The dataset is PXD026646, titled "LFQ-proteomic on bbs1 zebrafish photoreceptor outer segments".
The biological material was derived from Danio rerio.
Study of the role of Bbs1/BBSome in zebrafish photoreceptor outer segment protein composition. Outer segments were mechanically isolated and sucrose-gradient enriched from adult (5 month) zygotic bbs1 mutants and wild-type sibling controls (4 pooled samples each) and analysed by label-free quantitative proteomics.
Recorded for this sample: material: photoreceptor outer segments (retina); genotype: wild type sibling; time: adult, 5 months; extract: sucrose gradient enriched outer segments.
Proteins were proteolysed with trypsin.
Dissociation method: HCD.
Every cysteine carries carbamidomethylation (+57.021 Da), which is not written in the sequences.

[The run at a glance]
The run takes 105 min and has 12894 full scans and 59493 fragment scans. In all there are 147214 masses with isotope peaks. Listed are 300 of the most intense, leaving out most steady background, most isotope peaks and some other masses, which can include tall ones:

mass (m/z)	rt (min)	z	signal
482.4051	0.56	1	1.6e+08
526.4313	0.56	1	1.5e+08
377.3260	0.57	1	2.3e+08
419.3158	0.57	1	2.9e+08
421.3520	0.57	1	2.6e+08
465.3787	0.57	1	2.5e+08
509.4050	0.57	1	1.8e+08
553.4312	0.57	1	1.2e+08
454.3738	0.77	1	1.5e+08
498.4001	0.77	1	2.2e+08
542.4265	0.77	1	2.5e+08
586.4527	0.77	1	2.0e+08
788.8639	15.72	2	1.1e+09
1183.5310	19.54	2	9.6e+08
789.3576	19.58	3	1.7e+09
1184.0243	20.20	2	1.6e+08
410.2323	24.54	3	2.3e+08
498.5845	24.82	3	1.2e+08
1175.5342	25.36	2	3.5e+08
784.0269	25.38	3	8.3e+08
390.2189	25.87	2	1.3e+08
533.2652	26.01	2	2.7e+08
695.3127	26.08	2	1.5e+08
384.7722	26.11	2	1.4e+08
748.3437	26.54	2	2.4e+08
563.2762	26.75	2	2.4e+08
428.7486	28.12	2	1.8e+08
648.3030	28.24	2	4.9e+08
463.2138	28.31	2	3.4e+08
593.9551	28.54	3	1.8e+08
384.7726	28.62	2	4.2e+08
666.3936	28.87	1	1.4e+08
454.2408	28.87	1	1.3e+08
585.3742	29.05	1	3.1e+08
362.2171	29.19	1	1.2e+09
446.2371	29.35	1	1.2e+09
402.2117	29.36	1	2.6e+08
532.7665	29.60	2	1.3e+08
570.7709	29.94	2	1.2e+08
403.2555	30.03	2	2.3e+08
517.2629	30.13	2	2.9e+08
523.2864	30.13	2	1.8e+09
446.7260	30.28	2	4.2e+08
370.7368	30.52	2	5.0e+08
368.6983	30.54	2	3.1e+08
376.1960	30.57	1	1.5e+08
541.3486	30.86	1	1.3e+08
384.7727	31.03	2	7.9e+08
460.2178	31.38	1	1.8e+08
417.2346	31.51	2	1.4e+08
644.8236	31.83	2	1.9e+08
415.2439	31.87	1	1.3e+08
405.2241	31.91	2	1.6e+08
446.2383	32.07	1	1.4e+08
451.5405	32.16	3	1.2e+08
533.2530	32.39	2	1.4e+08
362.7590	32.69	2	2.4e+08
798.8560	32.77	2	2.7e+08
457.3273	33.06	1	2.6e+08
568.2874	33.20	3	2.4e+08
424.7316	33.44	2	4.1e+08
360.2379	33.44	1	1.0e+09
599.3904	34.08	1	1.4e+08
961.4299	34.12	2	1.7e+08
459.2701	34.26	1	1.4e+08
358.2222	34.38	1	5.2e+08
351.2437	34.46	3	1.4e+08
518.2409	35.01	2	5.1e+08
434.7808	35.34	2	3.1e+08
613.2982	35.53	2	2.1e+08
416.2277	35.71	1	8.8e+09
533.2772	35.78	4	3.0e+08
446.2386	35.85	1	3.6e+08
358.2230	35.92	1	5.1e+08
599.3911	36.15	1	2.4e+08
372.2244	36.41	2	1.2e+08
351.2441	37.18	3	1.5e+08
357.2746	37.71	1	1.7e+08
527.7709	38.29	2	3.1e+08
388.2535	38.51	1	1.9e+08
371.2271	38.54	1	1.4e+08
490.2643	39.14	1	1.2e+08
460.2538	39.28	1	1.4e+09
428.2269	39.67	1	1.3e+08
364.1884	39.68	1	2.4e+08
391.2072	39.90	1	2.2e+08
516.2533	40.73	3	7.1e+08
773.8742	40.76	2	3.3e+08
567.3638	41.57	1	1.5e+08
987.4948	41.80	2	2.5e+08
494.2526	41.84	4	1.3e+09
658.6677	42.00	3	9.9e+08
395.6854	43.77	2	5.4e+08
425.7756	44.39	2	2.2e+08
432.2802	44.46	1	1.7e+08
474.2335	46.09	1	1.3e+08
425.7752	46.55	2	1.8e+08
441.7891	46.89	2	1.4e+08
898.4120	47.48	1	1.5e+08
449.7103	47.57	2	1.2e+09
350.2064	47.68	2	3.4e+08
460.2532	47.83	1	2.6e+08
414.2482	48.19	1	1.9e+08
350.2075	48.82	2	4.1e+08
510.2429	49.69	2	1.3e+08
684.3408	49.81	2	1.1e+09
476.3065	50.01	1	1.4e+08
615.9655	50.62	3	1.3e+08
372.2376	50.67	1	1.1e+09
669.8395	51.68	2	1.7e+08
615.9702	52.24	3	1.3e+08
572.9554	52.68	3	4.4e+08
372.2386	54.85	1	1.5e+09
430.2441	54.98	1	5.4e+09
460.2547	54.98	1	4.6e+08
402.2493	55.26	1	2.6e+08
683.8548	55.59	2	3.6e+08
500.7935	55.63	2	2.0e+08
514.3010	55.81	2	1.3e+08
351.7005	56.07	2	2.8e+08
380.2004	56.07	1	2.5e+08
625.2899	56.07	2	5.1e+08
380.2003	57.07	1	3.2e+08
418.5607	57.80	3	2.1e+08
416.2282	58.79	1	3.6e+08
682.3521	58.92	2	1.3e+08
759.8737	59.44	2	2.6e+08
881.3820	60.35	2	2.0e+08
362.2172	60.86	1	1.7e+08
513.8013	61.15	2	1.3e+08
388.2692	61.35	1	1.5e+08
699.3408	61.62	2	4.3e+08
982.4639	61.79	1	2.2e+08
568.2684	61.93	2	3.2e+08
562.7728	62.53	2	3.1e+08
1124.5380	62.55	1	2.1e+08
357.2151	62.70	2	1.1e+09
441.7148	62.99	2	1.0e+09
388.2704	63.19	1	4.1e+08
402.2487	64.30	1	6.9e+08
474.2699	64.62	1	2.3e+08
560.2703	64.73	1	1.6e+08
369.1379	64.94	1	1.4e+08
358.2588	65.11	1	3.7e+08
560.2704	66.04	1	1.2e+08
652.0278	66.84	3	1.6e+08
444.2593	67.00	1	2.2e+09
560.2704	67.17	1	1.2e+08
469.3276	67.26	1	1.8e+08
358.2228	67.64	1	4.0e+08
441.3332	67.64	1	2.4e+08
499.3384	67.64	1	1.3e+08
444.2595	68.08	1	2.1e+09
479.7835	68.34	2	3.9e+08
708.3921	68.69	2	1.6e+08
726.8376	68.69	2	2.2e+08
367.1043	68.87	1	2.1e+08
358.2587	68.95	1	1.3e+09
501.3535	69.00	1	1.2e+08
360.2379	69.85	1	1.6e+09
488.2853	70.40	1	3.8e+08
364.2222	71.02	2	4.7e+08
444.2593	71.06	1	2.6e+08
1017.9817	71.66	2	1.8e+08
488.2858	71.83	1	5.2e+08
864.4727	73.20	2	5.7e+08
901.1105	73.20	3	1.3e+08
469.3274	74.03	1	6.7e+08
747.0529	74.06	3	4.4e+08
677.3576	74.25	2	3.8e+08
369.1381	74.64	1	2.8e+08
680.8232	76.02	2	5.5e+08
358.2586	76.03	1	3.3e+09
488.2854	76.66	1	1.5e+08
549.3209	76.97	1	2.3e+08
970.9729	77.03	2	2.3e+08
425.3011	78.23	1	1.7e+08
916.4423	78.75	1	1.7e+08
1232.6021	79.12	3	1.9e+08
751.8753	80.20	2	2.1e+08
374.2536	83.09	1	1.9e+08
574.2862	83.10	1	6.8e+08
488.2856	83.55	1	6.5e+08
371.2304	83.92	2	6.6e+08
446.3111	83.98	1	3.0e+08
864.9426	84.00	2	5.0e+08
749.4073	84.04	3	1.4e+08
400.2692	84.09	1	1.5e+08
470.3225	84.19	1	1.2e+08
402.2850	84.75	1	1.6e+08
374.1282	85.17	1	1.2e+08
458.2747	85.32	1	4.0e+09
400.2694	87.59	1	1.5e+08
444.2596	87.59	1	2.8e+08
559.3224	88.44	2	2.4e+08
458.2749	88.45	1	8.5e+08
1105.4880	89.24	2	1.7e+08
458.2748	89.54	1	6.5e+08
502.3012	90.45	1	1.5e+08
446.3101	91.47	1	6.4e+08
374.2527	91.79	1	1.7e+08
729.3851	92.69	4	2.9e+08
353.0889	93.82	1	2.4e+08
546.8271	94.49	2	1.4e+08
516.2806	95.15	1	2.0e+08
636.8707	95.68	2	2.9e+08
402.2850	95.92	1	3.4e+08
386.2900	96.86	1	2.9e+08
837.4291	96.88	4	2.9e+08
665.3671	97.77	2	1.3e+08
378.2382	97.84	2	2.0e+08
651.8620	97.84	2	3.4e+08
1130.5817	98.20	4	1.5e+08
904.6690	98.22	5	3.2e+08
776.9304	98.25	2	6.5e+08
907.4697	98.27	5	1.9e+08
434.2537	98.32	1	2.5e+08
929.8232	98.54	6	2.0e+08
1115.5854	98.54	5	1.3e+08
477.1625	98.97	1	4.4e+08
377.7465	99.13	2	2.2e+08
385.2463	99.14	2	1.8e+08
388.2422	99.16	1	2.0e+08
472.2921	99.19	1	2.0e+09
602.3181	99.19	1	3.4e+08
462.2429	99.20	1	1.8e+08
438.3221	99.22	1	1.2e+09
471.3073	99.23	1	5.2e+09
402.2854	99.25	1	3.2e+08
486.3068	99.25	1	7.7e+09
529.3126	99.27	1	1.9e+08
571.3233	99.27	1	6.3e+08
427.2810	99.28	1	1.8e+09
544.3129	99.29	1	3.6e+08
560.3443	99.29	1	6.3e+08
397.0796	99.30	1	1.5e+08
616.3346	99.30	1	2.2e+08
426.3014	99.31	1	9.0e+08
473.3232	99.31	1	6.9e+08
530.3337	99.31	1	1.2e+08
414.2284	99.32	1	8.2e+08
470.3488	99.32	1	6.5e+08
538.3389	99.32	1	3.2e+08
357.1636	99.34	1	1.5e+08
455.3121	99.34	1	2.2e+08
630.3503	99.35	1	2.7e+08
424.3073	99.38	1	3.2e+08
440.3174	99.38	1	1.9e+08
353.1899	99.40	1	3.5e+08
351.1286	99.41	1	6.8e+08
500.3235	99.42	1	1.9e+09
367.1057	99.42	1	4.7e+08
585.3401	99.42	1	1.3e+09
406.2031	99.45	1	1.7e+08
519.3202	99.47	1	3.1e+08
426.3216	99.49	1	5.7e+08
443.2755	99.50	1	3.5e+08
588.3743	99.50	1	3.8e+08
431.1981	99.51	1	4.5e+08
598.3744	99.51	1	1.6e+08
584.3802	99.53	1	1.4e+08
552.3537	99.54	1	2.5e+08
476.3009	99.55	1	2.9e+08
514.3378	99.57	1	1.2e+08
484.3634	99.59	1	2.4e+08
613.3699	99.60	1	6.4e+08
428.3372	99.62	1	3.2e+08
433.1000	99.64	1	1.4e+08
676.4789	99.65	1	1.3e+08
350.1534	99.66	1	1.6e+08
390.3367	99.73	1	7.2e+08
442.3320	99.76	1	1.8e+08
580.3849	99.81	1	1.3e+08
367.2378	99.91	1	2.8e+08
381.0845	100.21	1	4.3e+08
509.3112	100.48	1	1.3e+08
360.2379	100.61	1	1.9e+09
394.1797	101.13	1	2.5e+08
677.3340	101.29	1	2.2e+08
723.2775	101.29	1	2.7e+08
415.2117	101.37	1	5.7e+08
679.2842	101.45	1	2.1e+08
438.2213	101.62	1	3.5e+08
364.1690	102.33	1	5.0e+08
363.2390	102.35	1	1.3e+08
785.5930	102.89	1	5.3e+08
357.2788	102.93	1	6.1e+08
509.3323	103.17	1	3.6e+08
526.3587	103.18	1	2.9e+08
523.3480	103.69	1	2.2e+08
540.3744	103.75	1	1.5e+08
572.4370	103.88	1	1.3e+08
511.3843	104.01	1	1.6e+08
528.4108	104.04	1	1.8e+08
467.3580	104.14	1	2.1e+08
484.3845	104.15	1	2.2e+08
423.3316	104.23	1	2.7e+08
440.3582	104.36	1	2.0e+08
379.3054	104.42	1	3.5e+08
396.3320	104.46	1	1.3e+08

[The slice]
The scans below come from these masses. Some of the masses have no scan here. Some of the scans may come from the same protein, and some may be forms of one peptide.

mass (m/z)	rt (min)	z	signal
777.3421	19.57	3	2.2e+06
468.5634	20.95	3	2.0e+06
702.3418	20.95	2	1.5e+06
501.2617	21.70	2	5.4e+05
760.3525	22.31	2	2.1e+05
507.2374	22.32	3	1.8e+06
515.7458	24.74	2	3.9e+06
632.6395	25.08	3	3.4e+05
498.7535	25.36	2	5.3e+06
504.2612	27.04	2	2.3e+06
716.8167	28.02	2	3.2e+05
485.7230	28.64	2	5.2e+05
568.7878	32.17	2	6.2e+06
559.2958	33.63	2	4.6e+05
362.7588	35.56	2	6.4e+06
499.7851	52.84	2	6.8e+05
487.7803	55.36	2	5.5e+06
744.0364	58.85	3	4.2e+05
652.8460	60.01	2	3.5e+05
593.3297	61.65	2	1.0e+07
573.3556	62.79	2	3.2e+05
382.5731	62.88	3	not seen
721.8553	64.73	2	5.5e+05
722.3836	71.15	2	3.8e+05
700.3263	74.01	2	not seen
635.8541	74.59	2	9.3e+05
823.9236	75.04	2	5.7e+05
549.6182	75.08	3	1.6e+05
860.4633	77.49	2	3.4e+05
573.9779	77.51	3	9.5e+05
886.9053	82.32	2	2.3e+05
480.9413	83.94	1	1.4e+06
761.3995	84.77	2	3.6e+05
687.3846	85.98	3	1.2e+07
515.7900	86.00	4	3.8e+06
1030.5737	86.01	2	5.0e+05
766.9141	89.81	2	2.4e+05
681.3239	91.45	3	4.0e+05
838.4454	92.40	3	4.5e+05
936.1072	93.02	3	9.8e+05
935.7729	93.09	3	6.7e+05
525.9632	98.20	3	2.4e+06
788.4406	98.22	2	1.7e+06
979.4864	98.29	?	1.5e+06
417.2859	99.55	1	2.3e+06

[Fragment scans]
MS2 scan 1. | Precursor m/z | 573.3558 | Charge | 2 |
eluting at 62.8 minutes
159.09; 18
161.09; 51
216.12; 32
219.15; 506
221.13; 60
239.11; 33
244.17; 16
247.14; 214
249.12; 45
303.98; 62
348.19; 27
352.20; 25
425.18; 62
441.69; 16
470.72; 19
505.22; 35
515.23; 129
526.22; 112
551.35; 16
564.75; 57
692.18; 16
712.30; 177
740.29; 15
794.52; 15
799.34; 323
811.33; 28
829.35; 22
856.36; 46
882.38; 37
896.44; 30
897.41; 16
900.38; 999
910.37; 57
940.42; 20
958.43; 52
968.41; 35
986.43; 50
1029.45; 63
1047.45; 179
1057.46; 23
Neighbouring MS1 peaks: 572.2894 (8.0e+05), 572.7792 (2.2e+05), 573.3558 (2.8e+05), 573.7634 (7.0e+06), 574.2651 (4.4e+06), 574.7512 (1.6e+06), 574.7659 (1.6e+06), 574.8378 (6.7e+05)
Marked peaks: 244.17 = y2 +PK, 794.52 = y7, 239.11 = b2 +TH, 352.20 = b3 +L
Best candidate: THLPVQLIPK (90%)
Source protein: Cytosolic sulfotransferase 1 (sult1st1, Q6PH37)

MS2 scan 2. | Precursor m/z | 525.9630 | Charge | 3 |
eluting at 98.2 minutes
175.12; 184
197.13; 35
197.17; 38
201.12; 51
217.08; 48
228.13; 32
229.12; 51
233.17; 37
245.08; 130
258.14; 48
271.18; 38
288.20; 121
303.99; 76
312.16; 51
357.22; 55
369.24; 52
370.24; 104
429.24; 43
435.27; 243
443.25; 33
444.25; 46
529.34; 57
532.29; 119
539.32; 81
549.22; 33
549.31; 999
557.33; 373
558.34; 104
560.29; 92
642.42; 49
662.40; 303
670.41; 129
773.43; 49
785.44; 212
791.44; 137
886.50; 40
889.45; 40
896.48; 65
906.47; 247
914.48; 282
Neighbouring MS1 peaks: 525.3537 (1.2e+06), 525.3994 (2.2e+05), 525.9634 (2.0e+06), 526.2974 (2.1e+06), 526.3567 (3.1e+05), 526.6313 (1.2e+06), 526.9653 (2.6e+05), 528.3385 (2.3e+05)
Marked peaks: 175.12 = y1 +R, 288.20 = y2 +L, 435.27 = y3 +F, 549.31 = y4 +N, 662.40 = y5 +I, 791.44 = y6 +E, 906.47 = y7 +D, 357.22 = b3 +KVE, 444.25 = b4 +S, 557.33 = b5 +L, 670.41 = b6 +L, 785.44 = b7 +D, 914.48 = b8 +E, 271.18 = y2-NH3, 532.29 = y4-NH3, 773.43 = y6-H2O, 889.45 = y7-NH3, 539.32 = b5-H2O, 896.48 = b8-H2O, 529.34 = a5, 642.42 = a6, 201.12 = internal-SL, 217.08 = internal-ES, 228.13 = internal-IN, 229.12 = internal-VE, 245.08 = internal-DE, 429.24 = internal-VESL, 443.25 = internal-ESLL
Best candidate: KVESLLDEINFLR (99%)
Source protein: Internexin neuronal intermediate filament protein, alpha a (inaa, A2ATX5)

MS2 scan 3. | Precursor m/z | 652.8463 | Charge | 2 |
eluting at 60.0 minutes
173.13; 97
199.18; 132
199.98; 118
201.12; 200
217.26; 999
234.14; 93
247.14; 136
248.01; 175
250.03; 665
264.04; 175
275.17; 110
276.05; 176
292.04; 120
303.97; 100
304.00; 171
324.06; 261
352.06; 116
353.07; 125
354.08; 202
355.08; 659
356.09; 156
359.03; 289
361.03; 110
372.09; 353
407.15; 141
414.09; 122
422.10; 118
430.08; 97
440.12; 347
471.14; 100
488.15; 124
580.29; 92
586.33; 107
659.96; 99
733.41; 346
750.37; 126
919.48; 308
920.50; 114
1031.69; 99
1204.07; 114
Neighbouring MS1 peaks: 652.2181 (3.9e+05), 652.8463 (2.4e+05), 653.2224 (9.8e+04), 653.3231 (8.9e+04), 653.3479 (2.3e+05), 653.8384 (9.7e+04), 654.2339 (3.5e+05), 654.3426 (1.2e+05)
Marked peaks: 234.14 = y2 +SK, 733.41 = y7, 919.48 = y8 +W, 201.12 = b2 +LS, 173.13 = a2
Best candidate: LSGQWGTEVLSK (90%)
Source protein: Acyl-coenzyme A diphosphatase NUDT19 isoform X1 (nudt19, A0AC58G0J5)

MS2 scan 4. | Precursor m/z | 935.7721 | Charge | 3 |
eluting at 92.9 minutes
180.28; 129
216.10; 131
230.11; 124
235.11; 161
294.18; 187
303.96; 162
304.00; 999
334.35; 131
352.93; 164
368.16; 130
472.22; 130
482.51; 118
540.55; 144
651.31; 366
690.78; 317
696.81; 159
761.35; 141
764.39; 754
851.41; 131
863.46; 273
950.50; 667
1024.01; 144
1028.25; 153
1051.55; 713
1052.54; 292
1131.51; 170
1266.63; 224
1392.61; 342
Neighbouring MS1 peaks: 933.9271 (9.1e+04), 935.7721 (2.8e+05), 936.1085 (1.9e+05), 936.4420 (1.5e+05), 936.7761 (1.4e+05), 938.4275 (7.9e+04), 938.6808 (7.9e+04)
Marked peaks: 294.18 = y2 +FK, 651.31 = y5 +NNE, 764.39 = y6 +L, 863.46 = y7 +V, 950.50 = y8 +S, 1051.55 = y9 +T, 1266.63 = y11 +SQ, 1392.61 = b13, 696.81 = b13²⁺, 761.35 = b14-H2O²⁺, 216.10 = internal-SQ, 230.11 = internal-QT, 235.11 = internal-SF
Best candidate: SSSFSPVHFDSVDFSQTSVLNNEFK (90%)
Source protein: Internexin neuronal intermediate filament protein, alpha a (inaa, A2ATX5)

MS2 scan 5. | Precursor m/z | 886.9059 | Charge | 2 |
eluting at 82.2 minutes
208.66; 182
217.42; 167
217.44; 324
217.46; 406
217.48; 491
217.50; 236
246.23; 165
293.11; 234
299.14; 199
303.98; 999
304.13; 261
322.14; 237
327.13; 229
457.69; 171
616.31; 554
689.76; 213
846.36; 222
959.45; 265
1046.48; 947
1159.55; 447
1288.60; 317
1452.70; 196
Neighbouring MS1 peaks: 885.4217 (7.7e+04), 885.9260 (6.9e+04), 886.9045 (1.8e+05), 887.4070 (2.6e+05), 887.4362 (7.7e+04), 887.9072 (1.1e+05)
Marked peaks: 616.31 = y5, 846.36 = y7 +DD, 959.45 = y8 +I, 1046.48 = y9 +S, 1159.55 = y10 +I, 1288.60 = y11 +E, 322.14 = b3 +ASY, 304.13 = b3-H2O, 293.11 = internal-YE, 299.14 = internal-YY-CO, 327.13 = internal-YY
Best candidate: ASYYEISIDDGPWEK (99%)
Source protein: NAD kinase 2, mitochondrial (nadk2, A0A8M2B840)

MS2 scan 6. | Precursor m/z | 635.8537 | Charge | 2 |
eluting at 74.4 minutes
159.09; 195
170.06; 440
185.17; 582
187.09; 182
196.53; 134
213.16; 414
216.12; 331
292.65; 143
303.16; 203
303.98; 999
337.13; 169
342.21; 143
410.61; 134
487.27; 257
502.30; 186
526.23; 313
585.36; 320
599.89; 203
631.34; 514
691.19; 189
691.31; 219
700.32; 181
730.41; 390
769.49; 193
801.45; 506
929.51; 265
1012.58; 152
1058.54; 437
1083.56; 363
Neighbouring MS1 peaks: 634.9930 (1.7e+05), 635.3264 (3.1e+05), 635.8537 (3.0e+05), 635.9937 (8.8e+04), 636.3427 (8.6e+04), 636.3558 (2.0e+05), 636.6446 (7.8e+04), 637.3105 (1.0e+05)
Marked peaks: 502.30 = y4, 631.34 = y5 +E, 730.41 = y6 +V, 801.45 = y7 +A, 929.51 = y8 +Q, 1058.54 = y9 +E, 213.16 = b2 +LV, 342.21 = b3 +E, 185.17 = a2
Best candidate: LVEQAVEDVLR (99%)
Source protein: NAD kinase 2, mitochondrial (nadk2, A0A8M2B840)

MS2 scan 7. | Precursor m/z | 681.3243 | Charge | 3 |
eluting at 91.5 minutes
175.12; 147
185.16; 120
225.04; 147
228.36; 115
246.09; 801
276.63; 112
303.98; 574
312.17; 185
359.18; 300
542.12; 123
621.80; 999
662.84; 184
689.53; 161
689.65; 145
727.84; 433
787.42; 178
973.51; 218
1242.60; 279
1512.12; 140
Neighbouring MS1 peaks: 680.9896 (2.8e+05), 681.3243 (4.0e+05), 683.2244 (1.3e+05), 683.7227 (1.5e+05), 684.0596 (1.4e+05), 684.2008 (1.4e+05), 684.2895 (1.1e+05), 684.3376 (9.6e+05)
Marked peaks: 175.12 = y1 +R, 312.17 = y2 +H, 787.42 = y6, 973.51 = y7 +W, 1242.60 = y10 +PGD, 621.80 = y10²⁺, 727.84 = y12²⁺ +PD, 246.09 = b2 +MN, 359.18 = b3 +I
Best candidate: MNIVEPDPGDWNTFLHR picked at isotope +1 (99%)
Source protein: Cytosolic sulfotransferase 1 (sult1st1, Q6PH37)

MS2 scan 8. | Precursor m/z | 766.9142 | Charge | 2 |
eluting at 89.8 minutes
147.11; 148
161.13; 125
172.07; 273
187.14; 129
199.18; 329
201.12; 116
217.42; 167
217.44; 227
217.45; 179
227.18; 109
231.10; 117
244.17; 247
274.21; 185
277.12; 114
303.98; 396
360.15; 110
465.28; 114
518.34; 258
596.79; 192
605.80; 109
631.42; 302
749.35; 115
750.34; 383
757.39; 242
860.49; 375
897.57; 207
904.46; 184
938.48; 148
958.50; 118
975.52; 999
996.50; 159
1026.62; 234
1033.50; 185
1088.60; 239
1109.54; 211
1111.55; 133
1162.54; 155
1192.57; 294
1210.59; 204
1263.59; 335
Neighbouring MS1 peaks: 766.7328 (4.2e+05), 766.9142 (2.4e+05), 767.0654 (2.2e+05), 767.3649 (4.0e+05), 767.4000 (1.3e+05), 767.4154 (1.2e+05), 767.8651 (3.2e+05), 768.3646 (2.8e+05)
Marked peaks: 147.11 = y1 +K, 244.17 = y2 +P, 897.57 = y9, 1026.62 = y10 +E, 231.10 = b2 +ET, 360.15 = b3-H2O
Best candidate: ETFEESGVLLALPK (90%)
Source protein: Acyl-coenzyme A diphosphatase NUDT19 isoform X1 (nudt19, A0AC58G0J5)

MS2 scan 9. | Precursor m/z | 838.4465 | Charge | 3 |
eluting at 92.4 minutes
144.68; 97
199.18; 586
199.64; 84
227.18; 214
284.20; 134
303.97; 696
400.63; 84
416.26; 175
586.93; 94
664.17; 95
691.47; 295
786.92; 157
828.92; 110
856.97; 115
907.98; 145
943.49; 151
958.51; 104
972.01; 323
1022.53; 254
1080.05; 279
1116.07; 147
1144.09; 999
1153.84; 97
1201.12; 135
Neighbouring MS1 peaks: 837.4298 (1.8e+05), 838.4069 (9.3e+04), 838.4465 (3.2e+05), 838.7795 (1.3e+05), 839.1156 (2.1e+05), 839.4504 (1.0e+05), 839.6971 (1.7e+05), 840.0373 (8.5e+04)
Marked peaks: 416.26 = y4, 786.92 = y15²⁺, 907.98 = y17²⁺ +EL, 943.49 = y18²⁺ +A, 972.01 = y19²⁺ +G, 1022.53 = y20²⁺ +T, 1080.05 = y21²⁺ +D, 1144.09 = y23²⁺ +GA, 227.18 = b2 +IL, 284.20 = b3 +G, 199.18 = a2
Best candidate: ILGADTGAELEETGRVLSIGDGIAR (90%)
Source protein: ATP synthase subunit alpha (atp5fa1, Q08BA1)

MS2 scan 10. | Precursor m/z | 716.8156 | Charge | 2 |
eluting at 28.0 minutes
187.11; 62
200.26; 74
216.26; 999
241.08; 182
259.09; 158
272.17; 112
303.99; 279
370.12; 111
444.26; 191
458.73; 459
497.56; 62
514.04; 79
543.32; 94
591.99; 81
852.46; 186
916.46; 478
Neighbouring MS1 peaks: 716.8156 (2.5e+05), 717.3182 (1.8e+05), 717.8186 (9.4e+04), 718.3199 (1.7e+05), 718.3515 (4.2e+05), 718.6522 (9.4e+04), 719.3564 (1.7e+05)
Marked peaks: 272.17 = y2 +PR, 444.26 = y4 +TA, 543.32 = y5 +V, 916.46 = y8 +PM(ox)E, 458.73 = y8²⁺, 259.09 = b2 +EE, 852.46 = y8-CH4SO, 241.08 = b2-H2O, 370.12 = b3-H2O
Best candidate: EEEEPM(ox)EVTAPR (90%)
Source protein: Heterogeneous nuclear ribonucleoprotein R (hnrnpr, Q7SZC9)

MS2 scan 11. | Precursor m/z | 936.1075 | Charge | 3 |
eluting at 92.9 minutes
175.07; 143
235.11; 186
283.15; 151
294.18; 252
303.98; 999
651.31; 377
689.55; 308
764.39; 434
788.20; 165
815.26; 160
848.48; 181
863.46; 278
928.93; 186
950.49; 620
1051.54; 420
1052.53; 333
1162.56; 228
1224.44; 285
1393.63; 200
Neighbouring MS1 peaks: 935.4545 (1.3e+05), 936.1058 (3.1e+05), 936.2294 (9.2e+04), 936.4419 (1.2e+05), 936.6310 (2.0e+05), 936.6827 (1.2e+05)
Marked peaks: 294.18 = y2 +FK, 651.31 = y5 +NNE, 764.39 = y6 +L, 863.46 = y7 +V, 950.49 = y8 +S, 1051.54 = y9 +T, 175.07 = b2 +SS, 1162.56 = y10-NH3, 235.11 = internal-SF
Best candidate: SSSFSPVHFDSVDFSQTSVLNNEFK picked at isotope +1 (90%)
Source protein: Internexin neuronal intermediate filament protein, alpha a (inaa, A2ATX5)

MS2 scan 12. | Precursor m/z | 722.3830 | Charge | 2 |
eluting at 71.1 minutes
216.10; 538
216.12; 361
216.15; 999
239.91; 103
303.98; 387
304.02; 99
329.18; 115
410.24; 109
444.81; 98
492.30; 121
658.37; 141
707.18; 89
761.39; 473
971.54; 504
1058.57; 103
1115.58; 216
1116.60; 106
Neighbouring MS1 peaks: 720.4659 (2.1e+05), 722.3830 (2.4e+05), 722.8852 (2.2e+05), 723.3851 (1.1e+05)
Marked peaks: 492.30 = y4, 761.39 = y7 +PGD, 971.54 = y9 +PI, 1058.57 = y10 +S, 1115.58 = y11 +G, 216.10 = b2 +SQ, 329.18 = b3 +L
Best candidate: SQLGSPIPGDVAFR (90%)
Source protein: Acyl-coenzyme A diphosphatase NUDT19 isoform X1 (nudt19, A0AC58G0J5)

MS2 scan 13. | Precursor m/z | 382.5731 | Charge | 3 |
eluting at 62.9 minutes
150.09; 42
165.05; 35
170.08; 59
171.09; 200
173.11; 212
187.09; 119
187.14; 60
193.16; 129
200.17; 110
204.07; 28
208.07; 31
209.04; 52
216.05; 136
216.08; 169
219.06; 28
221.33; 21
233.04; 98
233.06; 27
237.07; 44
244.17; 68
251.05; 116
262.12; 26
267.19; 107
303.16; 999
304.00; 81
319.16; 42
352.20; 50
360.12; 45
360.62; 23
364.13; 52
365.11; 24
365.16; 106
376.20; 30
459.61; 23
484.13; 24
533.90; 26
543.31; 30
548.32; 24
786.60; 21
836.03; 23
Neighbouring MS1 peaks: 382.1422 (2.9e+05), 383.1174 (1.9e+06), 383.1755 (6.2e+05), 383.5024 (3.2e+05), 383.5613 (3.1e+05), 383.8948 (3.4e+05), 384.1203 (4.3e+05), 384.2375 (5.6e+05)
Marked peaks: 244.17 = y2 +PK, 352.20 = b3 +THL, 548.32 = b5 +PV
Best candidate: THLPVQLIPK (90%)
Source protein: Cytosolic sulfotransferase 1 (sult1st1, Q6PH37)

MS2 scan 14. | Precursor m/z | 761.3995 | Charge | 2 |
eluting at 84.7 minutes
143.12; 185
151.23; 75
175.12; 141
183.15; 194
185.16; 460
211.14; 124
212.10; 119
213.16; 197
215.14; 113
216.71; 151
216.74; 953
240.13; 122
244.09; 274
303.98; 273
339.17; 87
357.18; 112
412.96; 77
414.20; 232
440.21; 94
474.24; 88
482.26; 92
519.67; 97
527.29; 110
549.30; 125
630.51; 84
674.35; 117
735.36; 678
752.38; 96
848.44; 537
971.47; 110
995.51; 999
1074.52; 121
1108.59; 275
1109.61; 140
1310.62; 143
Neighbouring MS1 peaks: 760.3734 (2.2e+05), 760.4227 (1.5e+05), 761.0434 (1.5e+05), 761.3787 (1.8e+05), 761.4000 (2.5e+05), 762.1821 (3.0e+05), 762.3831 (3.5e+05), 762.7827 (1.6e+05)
Marked peaks: 175.12 = y1 +R, 549.30 = y5, 735.36 = y7 +GE, 848.44 = y8 +I, 995.51 = y9 +F, 1108.59 = y10 +I, 414.20 = b4, 527.29 = b5 +I, 674.35 = b6 +F, 143.12 = a2, 244.09 = internal-NE
Best candidate: GLNEIFIGESLSSR (90%)
Source protein: NAD kinase 2, mitochondrial (nadk2, A0A8M2B840)

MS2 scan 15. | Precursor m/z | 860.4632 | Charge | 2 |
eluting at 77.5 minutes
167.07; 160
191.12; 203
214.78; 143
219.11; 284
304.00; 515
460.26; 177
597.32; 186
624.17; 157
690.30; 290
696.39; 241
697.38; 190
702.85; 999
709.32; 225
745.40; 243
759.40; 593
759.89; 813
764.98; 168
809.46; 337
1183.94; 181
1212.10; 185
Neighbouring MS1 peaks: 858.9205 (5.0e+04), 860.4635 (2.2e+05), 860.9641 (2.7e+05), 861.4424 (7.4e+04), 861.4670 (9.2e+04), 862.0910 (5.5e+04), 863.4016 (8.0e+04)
Marked peaks: 219.11 = b2 +AF, 460.26 = b4 +LQ, 597.32 = b5 +H, 696.39 = b6 +V, 809.46 = b7 +I, 702.85 = b12²⁺, 759.40 = b13²⁺ +L, 191.12 = a2
Best candidate: AFLQHVISQHQDLLA (99%)
Source protein: ATP synthase subunit alpha (atp5fa1, Q08BA1)

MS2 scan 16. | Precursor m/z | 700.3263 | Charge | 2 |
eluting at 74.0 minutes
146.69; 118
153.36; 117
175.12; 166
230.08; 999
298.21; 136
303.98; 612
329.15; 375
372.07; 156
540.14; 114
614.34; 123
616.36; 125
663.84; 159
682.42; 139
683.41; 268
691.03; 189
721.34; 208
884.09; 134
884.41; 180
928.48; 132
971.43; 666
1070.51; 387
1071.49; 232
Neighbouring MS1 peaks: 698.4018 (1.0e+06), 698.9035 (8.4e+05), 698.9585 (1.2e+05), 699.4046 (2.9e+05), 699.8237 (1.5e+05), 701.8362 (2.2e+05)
Marked peaks: 175.12 = y1 +R, 721.34 = y5, 884.41 = y6 +Y, 971.43 = y7 +S, 1070.51 = y8 +V, 230.08 = b2 +DN, 329.15 = b3 +V
Best candidate: DNVVSYFHFDR picked at isotope +1 (99%)
Source protein: Cytosolic sulfotransferase 1 (sult1st1, Q6PH37)

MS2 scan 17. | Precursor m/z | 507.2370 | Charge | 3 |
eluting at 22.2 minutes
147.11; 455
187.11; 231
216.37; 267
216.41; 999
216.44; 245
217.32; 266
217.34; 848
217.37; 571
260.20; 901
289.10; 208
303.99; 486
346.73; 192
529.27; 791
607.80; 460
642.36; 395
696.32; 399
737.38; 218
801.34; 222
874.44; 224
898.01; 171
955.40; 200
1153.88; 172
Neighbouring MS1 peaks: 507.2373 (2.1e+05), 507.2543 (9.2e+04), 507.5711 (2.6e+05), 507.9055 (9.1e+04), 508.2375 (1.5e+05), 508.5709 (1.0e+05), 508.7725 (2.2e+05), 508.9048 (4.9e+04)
Marked peaks: 147.11 = y1 +K, 260.20 = y2 +I, 737.38 = y6, 874.44 = y7 +H, 696.32 = y11²⁺, 289.10 = b3 +GAC, 607.80 = y10-NH3²⁺
Best candidate: GACQQTHAYQDIK (99%)
Source protein: DMgamma1 (gpm6ba, Q8UUT0)

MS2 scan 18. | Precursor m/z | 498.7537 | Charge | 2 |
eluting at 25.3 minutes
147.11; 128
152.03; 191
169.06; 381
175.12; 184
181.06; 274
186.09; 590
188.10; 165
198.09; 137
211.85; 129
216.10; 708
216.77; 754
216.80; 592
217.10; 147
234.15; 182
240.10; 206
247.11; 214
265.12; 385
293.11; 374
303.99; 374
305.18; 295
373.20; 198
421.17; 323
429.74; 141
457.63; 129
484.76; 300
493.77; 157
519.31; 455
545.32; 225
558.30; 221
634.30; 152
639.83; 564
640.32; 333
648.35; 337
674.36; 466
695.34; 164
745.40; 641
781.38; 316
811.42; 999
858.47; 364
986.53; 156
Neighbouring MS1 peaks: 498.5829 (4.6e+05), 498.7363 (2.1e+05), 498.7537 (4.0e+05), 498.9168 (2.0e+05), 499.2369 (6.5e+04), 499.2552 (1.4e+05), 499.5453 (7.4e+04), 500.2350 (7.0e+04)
Marked peaks: 147.11 = y1 +K, 234.15 = y2 +S, 305.18 = y3 +A, 519.31 = y5 +TL, 648.35 = y6 +E, 811.42 = y7 +Y, 186.09 = b2 +GQ, 169.06 = b2-NH3, 421.17 = internal-QYE
Best candidate: GQYETLASK (99%)
Source protein: Internexin neuronal intermediate filament protein, alpha a (inaa, A2ATX5)
Looks chimeric with: SQYEQLAEQNRK [z=3] - 216.10 = b2, 545.32 = y4, 674.36 = y5, 745.40 = y6, 858.47 = y7

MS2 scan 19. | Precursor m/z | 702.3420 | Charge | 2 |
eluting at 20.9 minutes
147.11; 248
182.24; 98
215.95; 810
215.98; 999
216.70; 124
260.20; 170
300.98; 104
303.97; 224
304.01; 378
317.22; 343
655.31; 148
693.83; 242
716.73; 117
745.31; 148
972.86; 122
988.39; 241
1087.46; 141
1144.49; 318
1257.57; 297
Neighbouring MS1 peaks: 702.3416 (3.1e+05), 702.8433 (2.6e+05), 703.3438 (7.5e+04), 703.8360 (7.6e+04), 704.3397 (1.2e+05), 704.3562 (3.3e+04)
Marked peaks: 147.11 = y1 +K, 260.20 = y2 +I, 317.22 = y3 +G, 745.31 = b6, 988.39 = b8 +EN, 1087.46 = b9 +V, 1144.49 = b10 +G, 1257.57 = b11 +I, 693.83 = prec-NH3²⁺
Best candidate: REENTDENVGIK (90%)
Source protein: Internexin neuronal intermediate filament protein, alpha a (inaa, A2ATX5)

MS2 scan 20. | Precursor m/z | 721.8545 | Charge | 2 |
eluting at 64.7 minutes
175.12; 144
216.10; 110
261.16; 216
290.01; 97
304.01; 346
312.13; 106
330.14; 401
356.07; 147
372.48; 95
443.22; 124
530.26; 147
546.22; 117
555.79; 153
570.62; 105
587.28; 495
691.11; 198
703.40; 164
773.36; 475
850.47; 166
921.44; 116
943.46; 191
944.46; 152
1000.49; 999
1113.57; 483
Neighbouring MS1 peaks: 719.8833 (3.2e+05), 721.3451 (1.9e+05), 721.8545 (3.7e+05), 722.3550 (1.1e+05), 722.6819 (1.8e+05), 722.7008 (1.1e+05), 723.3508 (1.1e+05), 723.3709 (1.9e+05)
Marked peaks: 175.12 = y1 +R, 530.26 = y4 +PEE, 587.28 = y5 +G, 773.36 = y6 +W, 943.46 = y8 +GL, 1000.49 = y9 +G, 1113.57 = y10 +L, 330.14 = b3 +NSQ, 443.22 = b4 +L, 312.13 = b3-H2O, 216.10 = internal-SQ
Best candidate: NSQLGGLWGPEER (99%)
Source protein: Galectin (lgals3a, A0AB13A476)

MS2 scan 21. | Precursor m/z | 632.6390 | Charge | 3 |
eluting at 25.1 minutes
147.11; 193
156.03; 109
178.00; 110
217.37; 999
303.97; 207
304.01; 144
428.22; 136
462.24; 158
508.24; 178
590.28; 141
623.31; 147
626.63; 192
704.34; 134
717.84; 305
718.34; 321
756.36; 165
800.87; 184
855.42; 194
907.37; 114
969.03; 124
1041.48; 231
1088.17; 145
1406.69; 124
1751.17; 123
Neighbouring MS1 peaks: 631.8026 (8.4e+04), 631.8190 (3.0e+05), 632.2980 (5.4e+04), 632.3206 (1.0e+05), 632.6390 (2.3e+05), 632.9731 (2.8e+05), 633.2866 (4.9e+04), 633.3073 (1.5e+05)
Marked peaks: 147.11 = y1 +K, 462.24 = y4 +PSM, 718.34 = y6 +QQ, 756.36 = b7, 855.42 = b8 +V, 428.22 = b8²⁺, 1041.48 = b10 +GE, 717.84 = b13²⁺ +HQQ, 590.28 = y11-H2O²⁺, 800.87 = b15-H2O²⁺, 626.63 = prec-H2O³⁺
Best candidate: RGELNEGVGEHQQPSMK (90%)
Source protein: EF-hand domain family, member D2 (efhd2, Q1LVD7)

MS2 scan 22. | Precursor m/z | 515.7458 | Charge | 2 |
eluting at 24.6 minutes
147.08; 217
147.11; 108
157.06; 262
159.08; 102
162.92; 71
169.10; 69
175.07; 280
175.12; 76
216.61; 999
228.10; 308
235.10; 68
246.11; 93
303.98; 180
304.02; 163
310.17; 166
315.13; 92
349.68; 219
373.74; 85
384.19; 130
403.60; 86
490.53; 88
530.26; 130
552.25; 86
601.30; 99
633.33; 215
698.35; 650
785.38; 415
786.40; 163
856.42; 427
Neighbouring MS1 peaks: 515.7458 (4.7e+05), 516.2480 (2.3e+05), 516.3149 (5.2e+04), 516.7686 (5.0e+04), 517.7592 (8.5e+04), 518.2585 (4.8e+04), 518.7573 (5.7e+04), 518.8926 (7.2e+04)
Marked peaks: 147.11 = y1 +K, 310.17 = y2 +Y, 530.26 = y4 +GY, 601.30 = y5 +A, 698.35 = y6 +P, 349.68 = y6²⁺, 785.38 = y7 +S, 856.42 = y8 +A, 175.07 = b2 +SS, 246.11 = b3 +A, 384.19 = y7-H2O²⁺, 157.06 = b2-H2O, 228.10 = b3-H2O, 315.13 = b4-H2O, 147.08 = a2, 159.08 = internal-SA, 552.25 = internal-PAGYY
Best candidate: SSASPAGYYK (99%)
Source protein: Internexin neuronal intermediate filament protein, alpha a (inaa, A2ATX5)

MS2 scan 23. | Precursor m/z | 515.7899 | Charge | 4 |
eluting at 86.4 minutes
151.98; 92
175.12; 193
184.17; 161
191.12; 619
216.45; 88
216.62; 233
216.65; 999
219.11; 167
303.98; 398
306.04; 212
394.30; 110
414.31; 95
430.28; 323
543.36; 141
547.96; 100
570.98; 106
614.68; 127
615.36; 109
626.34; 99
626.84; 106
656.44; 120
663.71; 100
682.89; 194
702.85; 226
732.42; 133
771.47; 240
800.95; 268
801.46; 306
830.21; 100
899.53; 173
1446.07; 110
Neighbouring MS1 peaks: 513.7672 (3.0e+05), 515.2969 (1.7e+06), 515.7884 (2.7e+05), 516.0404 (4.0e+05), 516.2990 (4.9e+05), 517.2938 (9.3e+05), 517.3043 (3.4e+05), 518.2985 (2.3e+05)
Marked peaks: 175.12 = y1 +R, 430.28 = y4 +AAI, 543.36 = y5 +L, 656.44 = y6 +L, 771.47 = y7 +D, 899.53 = y8 +Q, 682.89 = y12²⁺, 732.42 = y13²⁺ +V, 800.95 = y14²⁺ +H, 614.68 = y16³⁺ +LQ, 663.71 = y17³⁺ +F, 219.11 = b2 +AF, 702.85 = b12²⁺, 191.12 = a2, 801.46 = y14²⁺ 13C
Best candidate: AFLQHVISQHQDLLAAIR (99%)
Source protein: ATP synthase subunit alpha (atp5fa1, Q08BA1)

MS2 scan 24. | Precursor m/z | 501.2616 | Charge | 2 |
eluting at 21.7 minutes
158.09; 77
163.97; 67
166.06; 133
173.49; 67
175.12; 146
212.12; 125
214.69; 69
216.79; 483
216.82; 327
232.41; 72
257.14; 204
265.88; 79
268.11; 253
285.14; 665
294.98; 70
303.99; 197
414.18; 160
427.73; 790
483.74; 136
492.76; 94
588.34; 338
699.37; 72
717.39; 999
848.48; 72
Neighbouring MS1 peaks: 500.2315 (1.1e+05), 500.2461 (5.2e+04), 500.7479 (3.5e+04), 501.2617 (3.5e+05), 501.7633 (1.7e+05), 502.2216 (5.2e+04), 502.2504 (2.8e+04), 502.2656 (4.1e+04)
Marked peaks: 175.12 = y1 +R, 588.34 = y5, 717.39 = y6 +E, 427.73 = y7²⁺ +H, 285.14 = b2 +FH, 414.18 = b3 +E, 158.09 = y1-NH3, 257.14 = a2
Best candidate: FHENTVVR (98%)
Source protein: Galectin (lgals3a, A0AB13A476)

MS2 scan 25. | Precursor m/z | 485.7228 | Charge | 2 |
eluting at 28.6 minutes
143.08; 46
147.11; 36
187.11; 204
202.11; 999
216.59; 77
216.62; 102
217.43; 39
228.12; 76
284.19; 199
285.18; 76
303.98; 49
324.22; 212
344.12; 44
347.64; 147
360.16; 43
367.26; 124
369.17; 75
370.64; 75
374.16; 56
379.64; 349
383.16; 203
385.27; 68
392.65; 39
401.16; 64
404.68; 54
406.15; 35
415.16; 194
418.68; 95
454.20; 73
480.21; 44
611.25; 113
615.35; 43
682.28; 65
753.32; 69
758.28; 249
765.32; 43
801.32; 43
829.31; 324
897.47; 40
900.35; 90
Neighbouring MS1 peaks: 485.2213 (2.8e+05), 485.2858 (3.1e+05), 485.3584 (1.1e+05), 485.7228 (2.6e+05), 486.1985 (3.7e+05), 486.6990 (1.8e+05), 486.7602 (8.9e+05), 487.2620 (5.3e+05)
Marked peaks: 147.11 = y1 +K, 480.21 = y4 +DAM(ox), 369.17 = y6-H2O²⁺, 187.11 = a2
Best candidate: DVQFDAM(ox)K picked at isotope +1 (35%)
Source protein: Cytosolic sulfotransferase 1 (sult1st1, Q6PH37), if the peptide is right

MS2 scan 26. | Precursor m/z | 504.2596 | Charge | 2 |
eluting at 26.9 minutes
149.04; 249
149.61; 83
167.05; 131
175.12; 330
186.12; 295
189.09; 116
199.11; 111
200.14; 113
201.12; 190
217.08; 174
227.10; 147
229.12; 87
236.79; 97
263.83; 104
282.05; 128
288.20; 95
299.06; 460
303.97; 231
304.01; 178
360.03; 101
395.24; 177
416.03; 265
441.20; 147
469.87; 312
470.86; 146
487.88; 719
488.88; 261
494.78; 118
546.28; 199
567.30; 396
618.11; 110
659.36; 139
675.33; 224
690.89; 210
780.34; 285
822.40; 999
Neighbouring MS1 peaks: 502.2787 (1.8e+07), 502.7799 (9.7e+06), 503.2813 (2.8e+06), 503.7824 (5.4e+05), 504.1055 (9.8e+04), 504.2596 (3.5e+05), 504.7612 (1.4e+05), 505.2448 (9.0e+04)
Marked peaks: 175.12 = y1 +R, 288.20 = y2 +I, 546.28 = y4 +EE, 675.33 = y5 +E, 822.40 = y6 +F, 186.12 = b2 +GK
Best candidate: GKFEEEIR (98%)
Source protein: Internexin neuronal intermediate filament protein, alpha a (inaa, A2ATX5)

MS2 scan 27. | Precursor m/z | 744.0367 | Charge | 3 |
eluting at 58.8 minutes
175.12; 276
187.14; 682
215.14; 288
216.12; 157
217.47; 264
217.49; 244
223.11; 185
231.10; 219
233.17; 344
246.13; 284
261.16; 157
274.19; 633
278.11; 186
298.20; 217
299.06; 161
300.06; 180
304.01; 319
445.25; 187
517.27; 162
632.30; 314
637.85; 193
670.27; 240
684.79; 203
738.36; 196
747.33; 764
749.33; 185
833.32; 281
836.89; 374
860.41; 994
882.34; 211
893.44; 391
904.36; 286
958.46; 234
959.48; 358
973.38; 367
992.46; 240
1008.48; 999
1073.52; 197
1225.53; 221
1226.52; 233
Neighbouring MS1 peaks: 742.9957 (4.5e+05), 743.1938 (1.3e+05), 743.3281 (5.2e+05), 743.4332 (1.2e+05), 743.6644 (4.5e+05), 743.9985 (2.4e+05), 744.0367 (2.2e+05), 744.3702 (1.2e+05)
Marked peaks: 175.12 = y1 +R, 445.25 = y4 +AAQ, 1008.48 = y17²⁺, 215.14 = b2 +TL, 836.89 = b14²⁺, 893.44 = b15²⁺ +L, 187.14 = a2, 738.36 = prec-NH3³⁺
Best candidate: TLTEINENREDVEELAAQR (60%)
Source protein: Dynein, cytoplasmic 1, intermediate chain 2a-like isoform X1 (dync1i2b, A0A8M3B334), if the peptide is right
Looks chimeric with: M(ox)HGVDNYASYNVLDDQDVR [z=3] - 274.19 = y2, 632.30 = y5, 670.27 = b6, 747.33 = y6, 833.32 = b7, 860.41 = y7, 904.36 = b8, 959.48 = y8, 1073.52 = y9

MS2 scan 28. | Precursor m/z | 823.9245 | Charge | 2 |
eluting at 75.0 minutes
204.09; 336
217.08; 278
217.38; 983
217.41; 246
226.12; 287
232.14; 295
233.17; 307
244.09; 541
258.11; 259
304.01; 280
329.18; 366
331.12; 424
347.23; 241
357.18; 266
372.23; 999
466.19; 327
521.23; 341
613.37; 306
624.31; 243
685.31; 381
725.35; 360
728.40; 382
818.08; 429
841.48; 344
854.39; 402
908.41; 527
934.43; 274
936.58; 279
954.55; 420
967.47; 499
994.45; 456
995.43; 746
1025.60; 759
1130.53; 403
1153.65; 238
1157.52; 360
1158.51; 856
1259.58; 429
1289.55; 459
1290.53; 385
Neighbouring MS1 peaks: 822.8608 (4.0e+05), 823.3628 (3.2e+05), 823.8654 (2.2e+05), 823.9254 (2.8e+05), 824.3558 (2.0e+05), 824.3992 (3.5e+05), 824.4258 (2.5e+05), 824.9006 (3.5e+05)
Marked peaks: 372.23 = y3 +PQK, 613.37 = y6 +AGL, 728.40 = y7 +D, 841.48 = y8 +L, 954.55 = y9 +L, 1025.60 = y10 +A, 1153.65 = y11 +Q, 217.08 = b2 +SE, 331.12 = b3 +N, 244.09 = internal-DAG, 357.18 = internal-LDAG
Best candidate: SENYQALLDAGLPQK (99%)
Source protein: Heterogeneous nuclear ribonucleoprotein R (hnrnpr, Q7SZC9)
Looks chimeric with: LFQEYLETANEYK [z=2] - 725.35 = y6, 854.39 = y7, 967.47 = y8, 1130.53 = y9, 1259.58 = y10

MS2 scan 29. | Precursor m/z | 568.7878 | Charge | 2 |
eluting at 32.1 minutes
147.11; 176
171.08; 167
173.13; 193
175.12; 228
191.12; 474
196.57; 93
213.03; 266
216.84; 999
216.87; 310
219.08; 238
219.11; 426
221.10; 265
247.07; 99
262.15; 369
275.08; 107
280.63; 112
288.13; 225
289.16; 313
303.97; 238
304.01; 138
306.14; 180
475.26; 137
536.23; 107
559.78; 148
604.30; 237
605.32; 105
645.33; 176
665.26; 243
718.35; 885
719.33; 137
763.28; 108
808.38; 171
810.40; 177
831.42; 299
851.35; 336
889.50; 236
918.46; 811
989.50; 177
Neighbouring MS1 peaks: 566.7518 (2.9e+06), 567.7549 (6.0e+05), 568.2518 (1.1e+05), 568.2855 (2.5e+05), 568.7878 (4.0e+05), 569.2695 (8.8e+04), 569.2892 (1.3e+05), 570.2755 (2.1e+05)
Marked peaks: 175.12 = y1 +R, 475.26 = y4 +QAT, 604.30 = y5 +E, 718.35 = y6 +N, 831.42 = y7 +L, 918.46 = y8 +S, 989.50 = y9 +A, 219.11 = b2 +FA, 306.14 = b3 +S, 288.13 = b3-H2O, 191.12 = a2, 559.78 = prec-H2O²⁺
Best candidate: FASLNEQATR (99%)
Source protein: Internexin neuronal intermediate filament protein, alpha a (inaa, A2ATX5)

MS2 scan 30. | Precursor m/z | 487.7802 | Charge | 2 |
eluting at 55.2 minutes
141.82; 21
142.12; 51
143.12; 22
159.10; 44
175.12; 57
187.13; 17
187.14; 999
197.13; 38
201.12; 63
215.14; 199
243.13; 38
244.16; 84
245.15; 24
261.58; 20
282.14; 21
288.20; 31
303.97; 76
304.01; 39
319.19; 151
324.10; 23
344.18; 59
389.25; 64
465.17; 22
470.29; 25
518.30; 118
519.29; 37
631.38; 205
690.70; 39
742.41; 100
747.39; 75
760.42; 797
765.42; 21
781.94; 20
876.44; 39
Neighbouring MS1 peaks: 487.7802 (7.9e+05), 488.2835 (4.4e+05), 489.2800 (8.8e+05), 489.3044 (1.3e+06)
Marked peaks: 175.12 = y1 +R, 288.20 = y2 +L, 389.25 = y3 +T, 518.30 = y4 +E, 631.38 = y5 +I, 760.42 = y6 +E, 215.14 = b2 +TI, 344.18 = b3 +E, 742.41 = y6-H2O, 197.13 = b2-H2O, 187.14 = a2, 243.13 = internal-IE
Best candidate: TIEIETLR (99%)
Source protein: Internexin neuronal intermediate filament protein, alpha a (inaa, A2ATX5)

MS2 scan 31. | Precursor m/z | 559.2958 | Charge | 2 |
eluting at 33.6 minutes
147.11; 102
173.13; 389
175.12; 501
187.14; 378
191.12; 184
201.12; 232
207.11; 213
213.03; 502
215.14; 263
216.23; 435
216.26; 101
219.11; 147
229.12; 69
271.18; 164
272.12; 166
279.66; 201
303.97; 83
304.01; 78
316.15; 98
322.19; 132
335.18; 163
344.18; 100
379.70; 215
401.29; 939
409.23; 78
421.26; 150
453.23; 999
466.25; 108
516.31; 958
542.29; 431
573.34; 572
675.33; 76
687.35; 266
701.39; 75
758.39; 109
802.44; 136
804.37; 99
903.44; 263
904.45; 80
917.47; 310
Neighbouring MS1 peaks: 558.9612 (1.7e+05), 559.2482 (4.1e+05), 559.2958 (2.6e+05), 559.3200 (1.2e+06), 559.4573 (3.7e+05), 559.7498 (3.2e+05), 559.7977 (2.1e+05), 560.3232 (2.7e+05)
Marked peaks: 175.12 = y1 +R, 573.34 = y5, 701.39 = y6 +Q, 802.44 = y7 +T, 917.47 = y8 +D, 201.12 = b2 +SL, 316.15 = b3 +D, 173.13 = a2
Best candidate: SLDTQPSLTR (99%)
Source protein: Acyl-coenzyme A diphosphatase NUDT19 isoform X1 (nudt19, A0AC58G0J5)

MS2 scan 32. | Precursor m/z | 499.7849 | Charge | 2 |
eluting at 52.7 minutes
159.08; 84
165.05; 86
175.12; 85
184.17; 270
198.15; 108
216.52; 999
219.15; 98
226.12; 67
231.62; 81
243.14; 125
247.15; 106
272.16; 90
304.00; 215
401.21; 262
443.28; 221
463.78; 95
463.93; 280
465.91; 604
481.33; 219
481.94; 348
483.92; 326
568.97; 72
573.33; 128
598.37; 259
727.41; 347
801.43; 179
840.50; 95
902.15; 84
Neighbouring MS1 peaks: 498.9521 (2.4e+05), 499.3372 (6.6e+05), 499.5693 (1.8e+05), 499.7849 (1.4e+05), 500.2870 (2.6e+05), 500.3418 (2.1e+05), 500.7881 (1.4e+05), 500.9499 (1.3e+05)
Marked peaks: 175.12 = y1 +R, 598.37 = y5, 727.41 = y6 +E, 840.50 = y7 +L, 159.08 = b2 +TG, 272.16 = b3 +L
Best candidate: TGLEVPLNR (99%)
Source protein: NAD kinase 2, mitochondrial (nadk2, A0A8M2B840)

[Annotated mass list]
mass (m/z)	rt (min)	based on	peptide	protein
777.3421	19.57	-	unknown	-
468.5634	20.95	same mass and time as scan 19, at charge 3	REENTDENVGIK	inaa
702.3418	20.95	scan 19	REENTDENVGIK	inaa
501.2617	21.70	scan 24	FHENTVVR	lgals3a
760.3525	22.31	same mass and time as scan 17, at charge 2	GACQQTHAYQDIK	gpm6ba
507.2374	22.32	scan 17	GACQQTHAYQDIK	gpm6ba
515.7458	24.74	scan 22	SSASPAGYYK	inaa
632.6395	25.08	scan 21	RGELNEGVGEHQQPSMK	efhd2
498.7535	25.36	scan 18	GQYETLASK	inaa
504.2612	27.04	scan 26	GKFEEEIR	inaa
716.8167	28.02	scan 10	EEEEPM(ox)EVTAPR	hnrnpr
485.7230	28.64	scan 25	DVQFDAM(ox)K picked at isotope +1 (only a guess)	sult1st1, if the peptide is right
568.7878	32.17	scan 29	FASLNEQATR	inaa
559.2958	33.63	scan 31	SLDTQPSLTR	nudt19
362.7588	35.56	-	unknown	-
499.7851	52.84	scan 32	TGLEVPLNR	nadk2
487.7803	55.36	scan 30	TIEIETLR	inaa
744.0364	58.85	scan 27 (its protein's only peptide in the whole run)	TLTEINENREDVEELAAQR (uncertain)	dync1i2b, if the peptide is right (rests on one peptide)
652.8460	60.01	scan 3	LSGQWGTEVLSK	nudt19
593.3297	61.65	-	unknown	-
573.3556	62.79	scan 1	THLPVQLIPK	sult1st1
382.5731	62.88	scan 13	THLPVQLIPK	sult1st1
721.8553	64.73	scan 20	NSQLGGLWGPEER	lgals3a
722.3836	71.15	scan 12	SQLGSPIPGDVAFR	nudt19
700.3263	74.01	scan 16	DNVVSYFHFDR picked at isotope +1	sult1st1
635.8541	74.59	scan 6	LVEQAVEDVLR	nadk2
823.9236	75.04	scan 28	SENYQALLDAGLPQK	hnrnpr
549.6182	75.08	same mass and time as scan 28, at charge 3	SENYQALLDAGLPQK	hnrnpr
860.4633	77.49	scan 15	AFLQHVISQHQDLLA	atp5fa1
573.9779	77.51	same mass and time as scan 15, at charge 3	AFLQHVISQHQDLLA	atp5fa1
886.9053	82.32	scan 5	ASYYEISIDDGPWEK	nadk2
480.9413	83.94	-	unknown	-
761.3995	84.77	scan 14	GLNEIFIGESLSSR	nadk2
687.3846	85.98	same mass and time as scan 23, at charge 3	AFLQHVISQHQDLLAAIR	atp5fa1
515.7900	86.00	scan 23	AFLQHVISQHQDLLAAIR	atp5fa1
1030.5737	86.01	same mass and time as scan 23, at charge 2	AFLQHVISQHQDLLAAIR	atp5fa1
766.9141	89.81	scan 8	ETFEESGVLLALPK	nudt19
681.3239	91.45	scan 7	MNIVEPDPGDWNTFLHR picked at isotope +1	sult1st1
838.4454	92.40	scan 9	ILGADTGAELEETGRVLSIGDGIAR	atp5fa1
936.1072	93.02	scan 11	SSSFSPVHFDSVDFSQTSVLNNEFK picked at isotope +1	inaa
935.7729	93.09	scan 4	SSSFSPVHFDSVDFSQTSVLNNEFK	inaa
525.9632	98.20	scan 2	KVESLLDEINFLR	inaa
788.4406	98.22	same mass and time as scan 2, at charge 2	KVESLLDEINFLR	inaa
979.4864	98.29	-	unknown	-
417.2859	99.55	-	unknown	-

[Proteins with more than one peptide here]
- Scans 1, 7, 13 and 16: 3 peptides of Cytosolic sulfotransferase 1 (sult1st1, Q6PH37). These scans cover residues 112-121 and 139-166 of its 299 residues. Scan 25 may belong here too.
- Scans 2, 4, 11, 18, 19, 22, 26, 29 and 30: 8 peptides of Internexin neuronal intermediate filament protein, alpha a (inaa, A2ATX5). These scans cover residues 50-59, 64-88, 180-187, 216-228, 267-275, 288-297, 320-327 and 450-461 of its 474 residues.
- Scans 3, 8, 12 and 31: 4 peptides of Acyl-coenzyme A diphosphatase NUDT19 isoform X1 (nudt19, A0AC58G0J5). These scans cover residues 115-128, 134-147 and 157-178 of its 397 residues.
- Scans 5, 6, 14 and 32: 4 peptides of NAD kinase 2, mitochondrial (nadk2, A0A8M2B840). These scans cover residues 263-276, 293-307, 331-341 and 347-355 of its 446 residues.
- Scans 9, 15 and 23: 3 peptides of ATP synthase subunit alpha (atp5fa1, Q08BA1). These scans cover residues 58-82 and 509-526 of its 551 residues.
- Scans 10 and 28: 2 peptides of Heterogeneous nuclear ribonucleoprotein R (hnrnpr, Q7SZC9). These scans cover residues 14-40 of its 214 residues.
- Scans 20 and 24: 2 peptides of Galectin (lgals3a, A0AB13A476). These scans cover residues 284-304 of its 368 residues.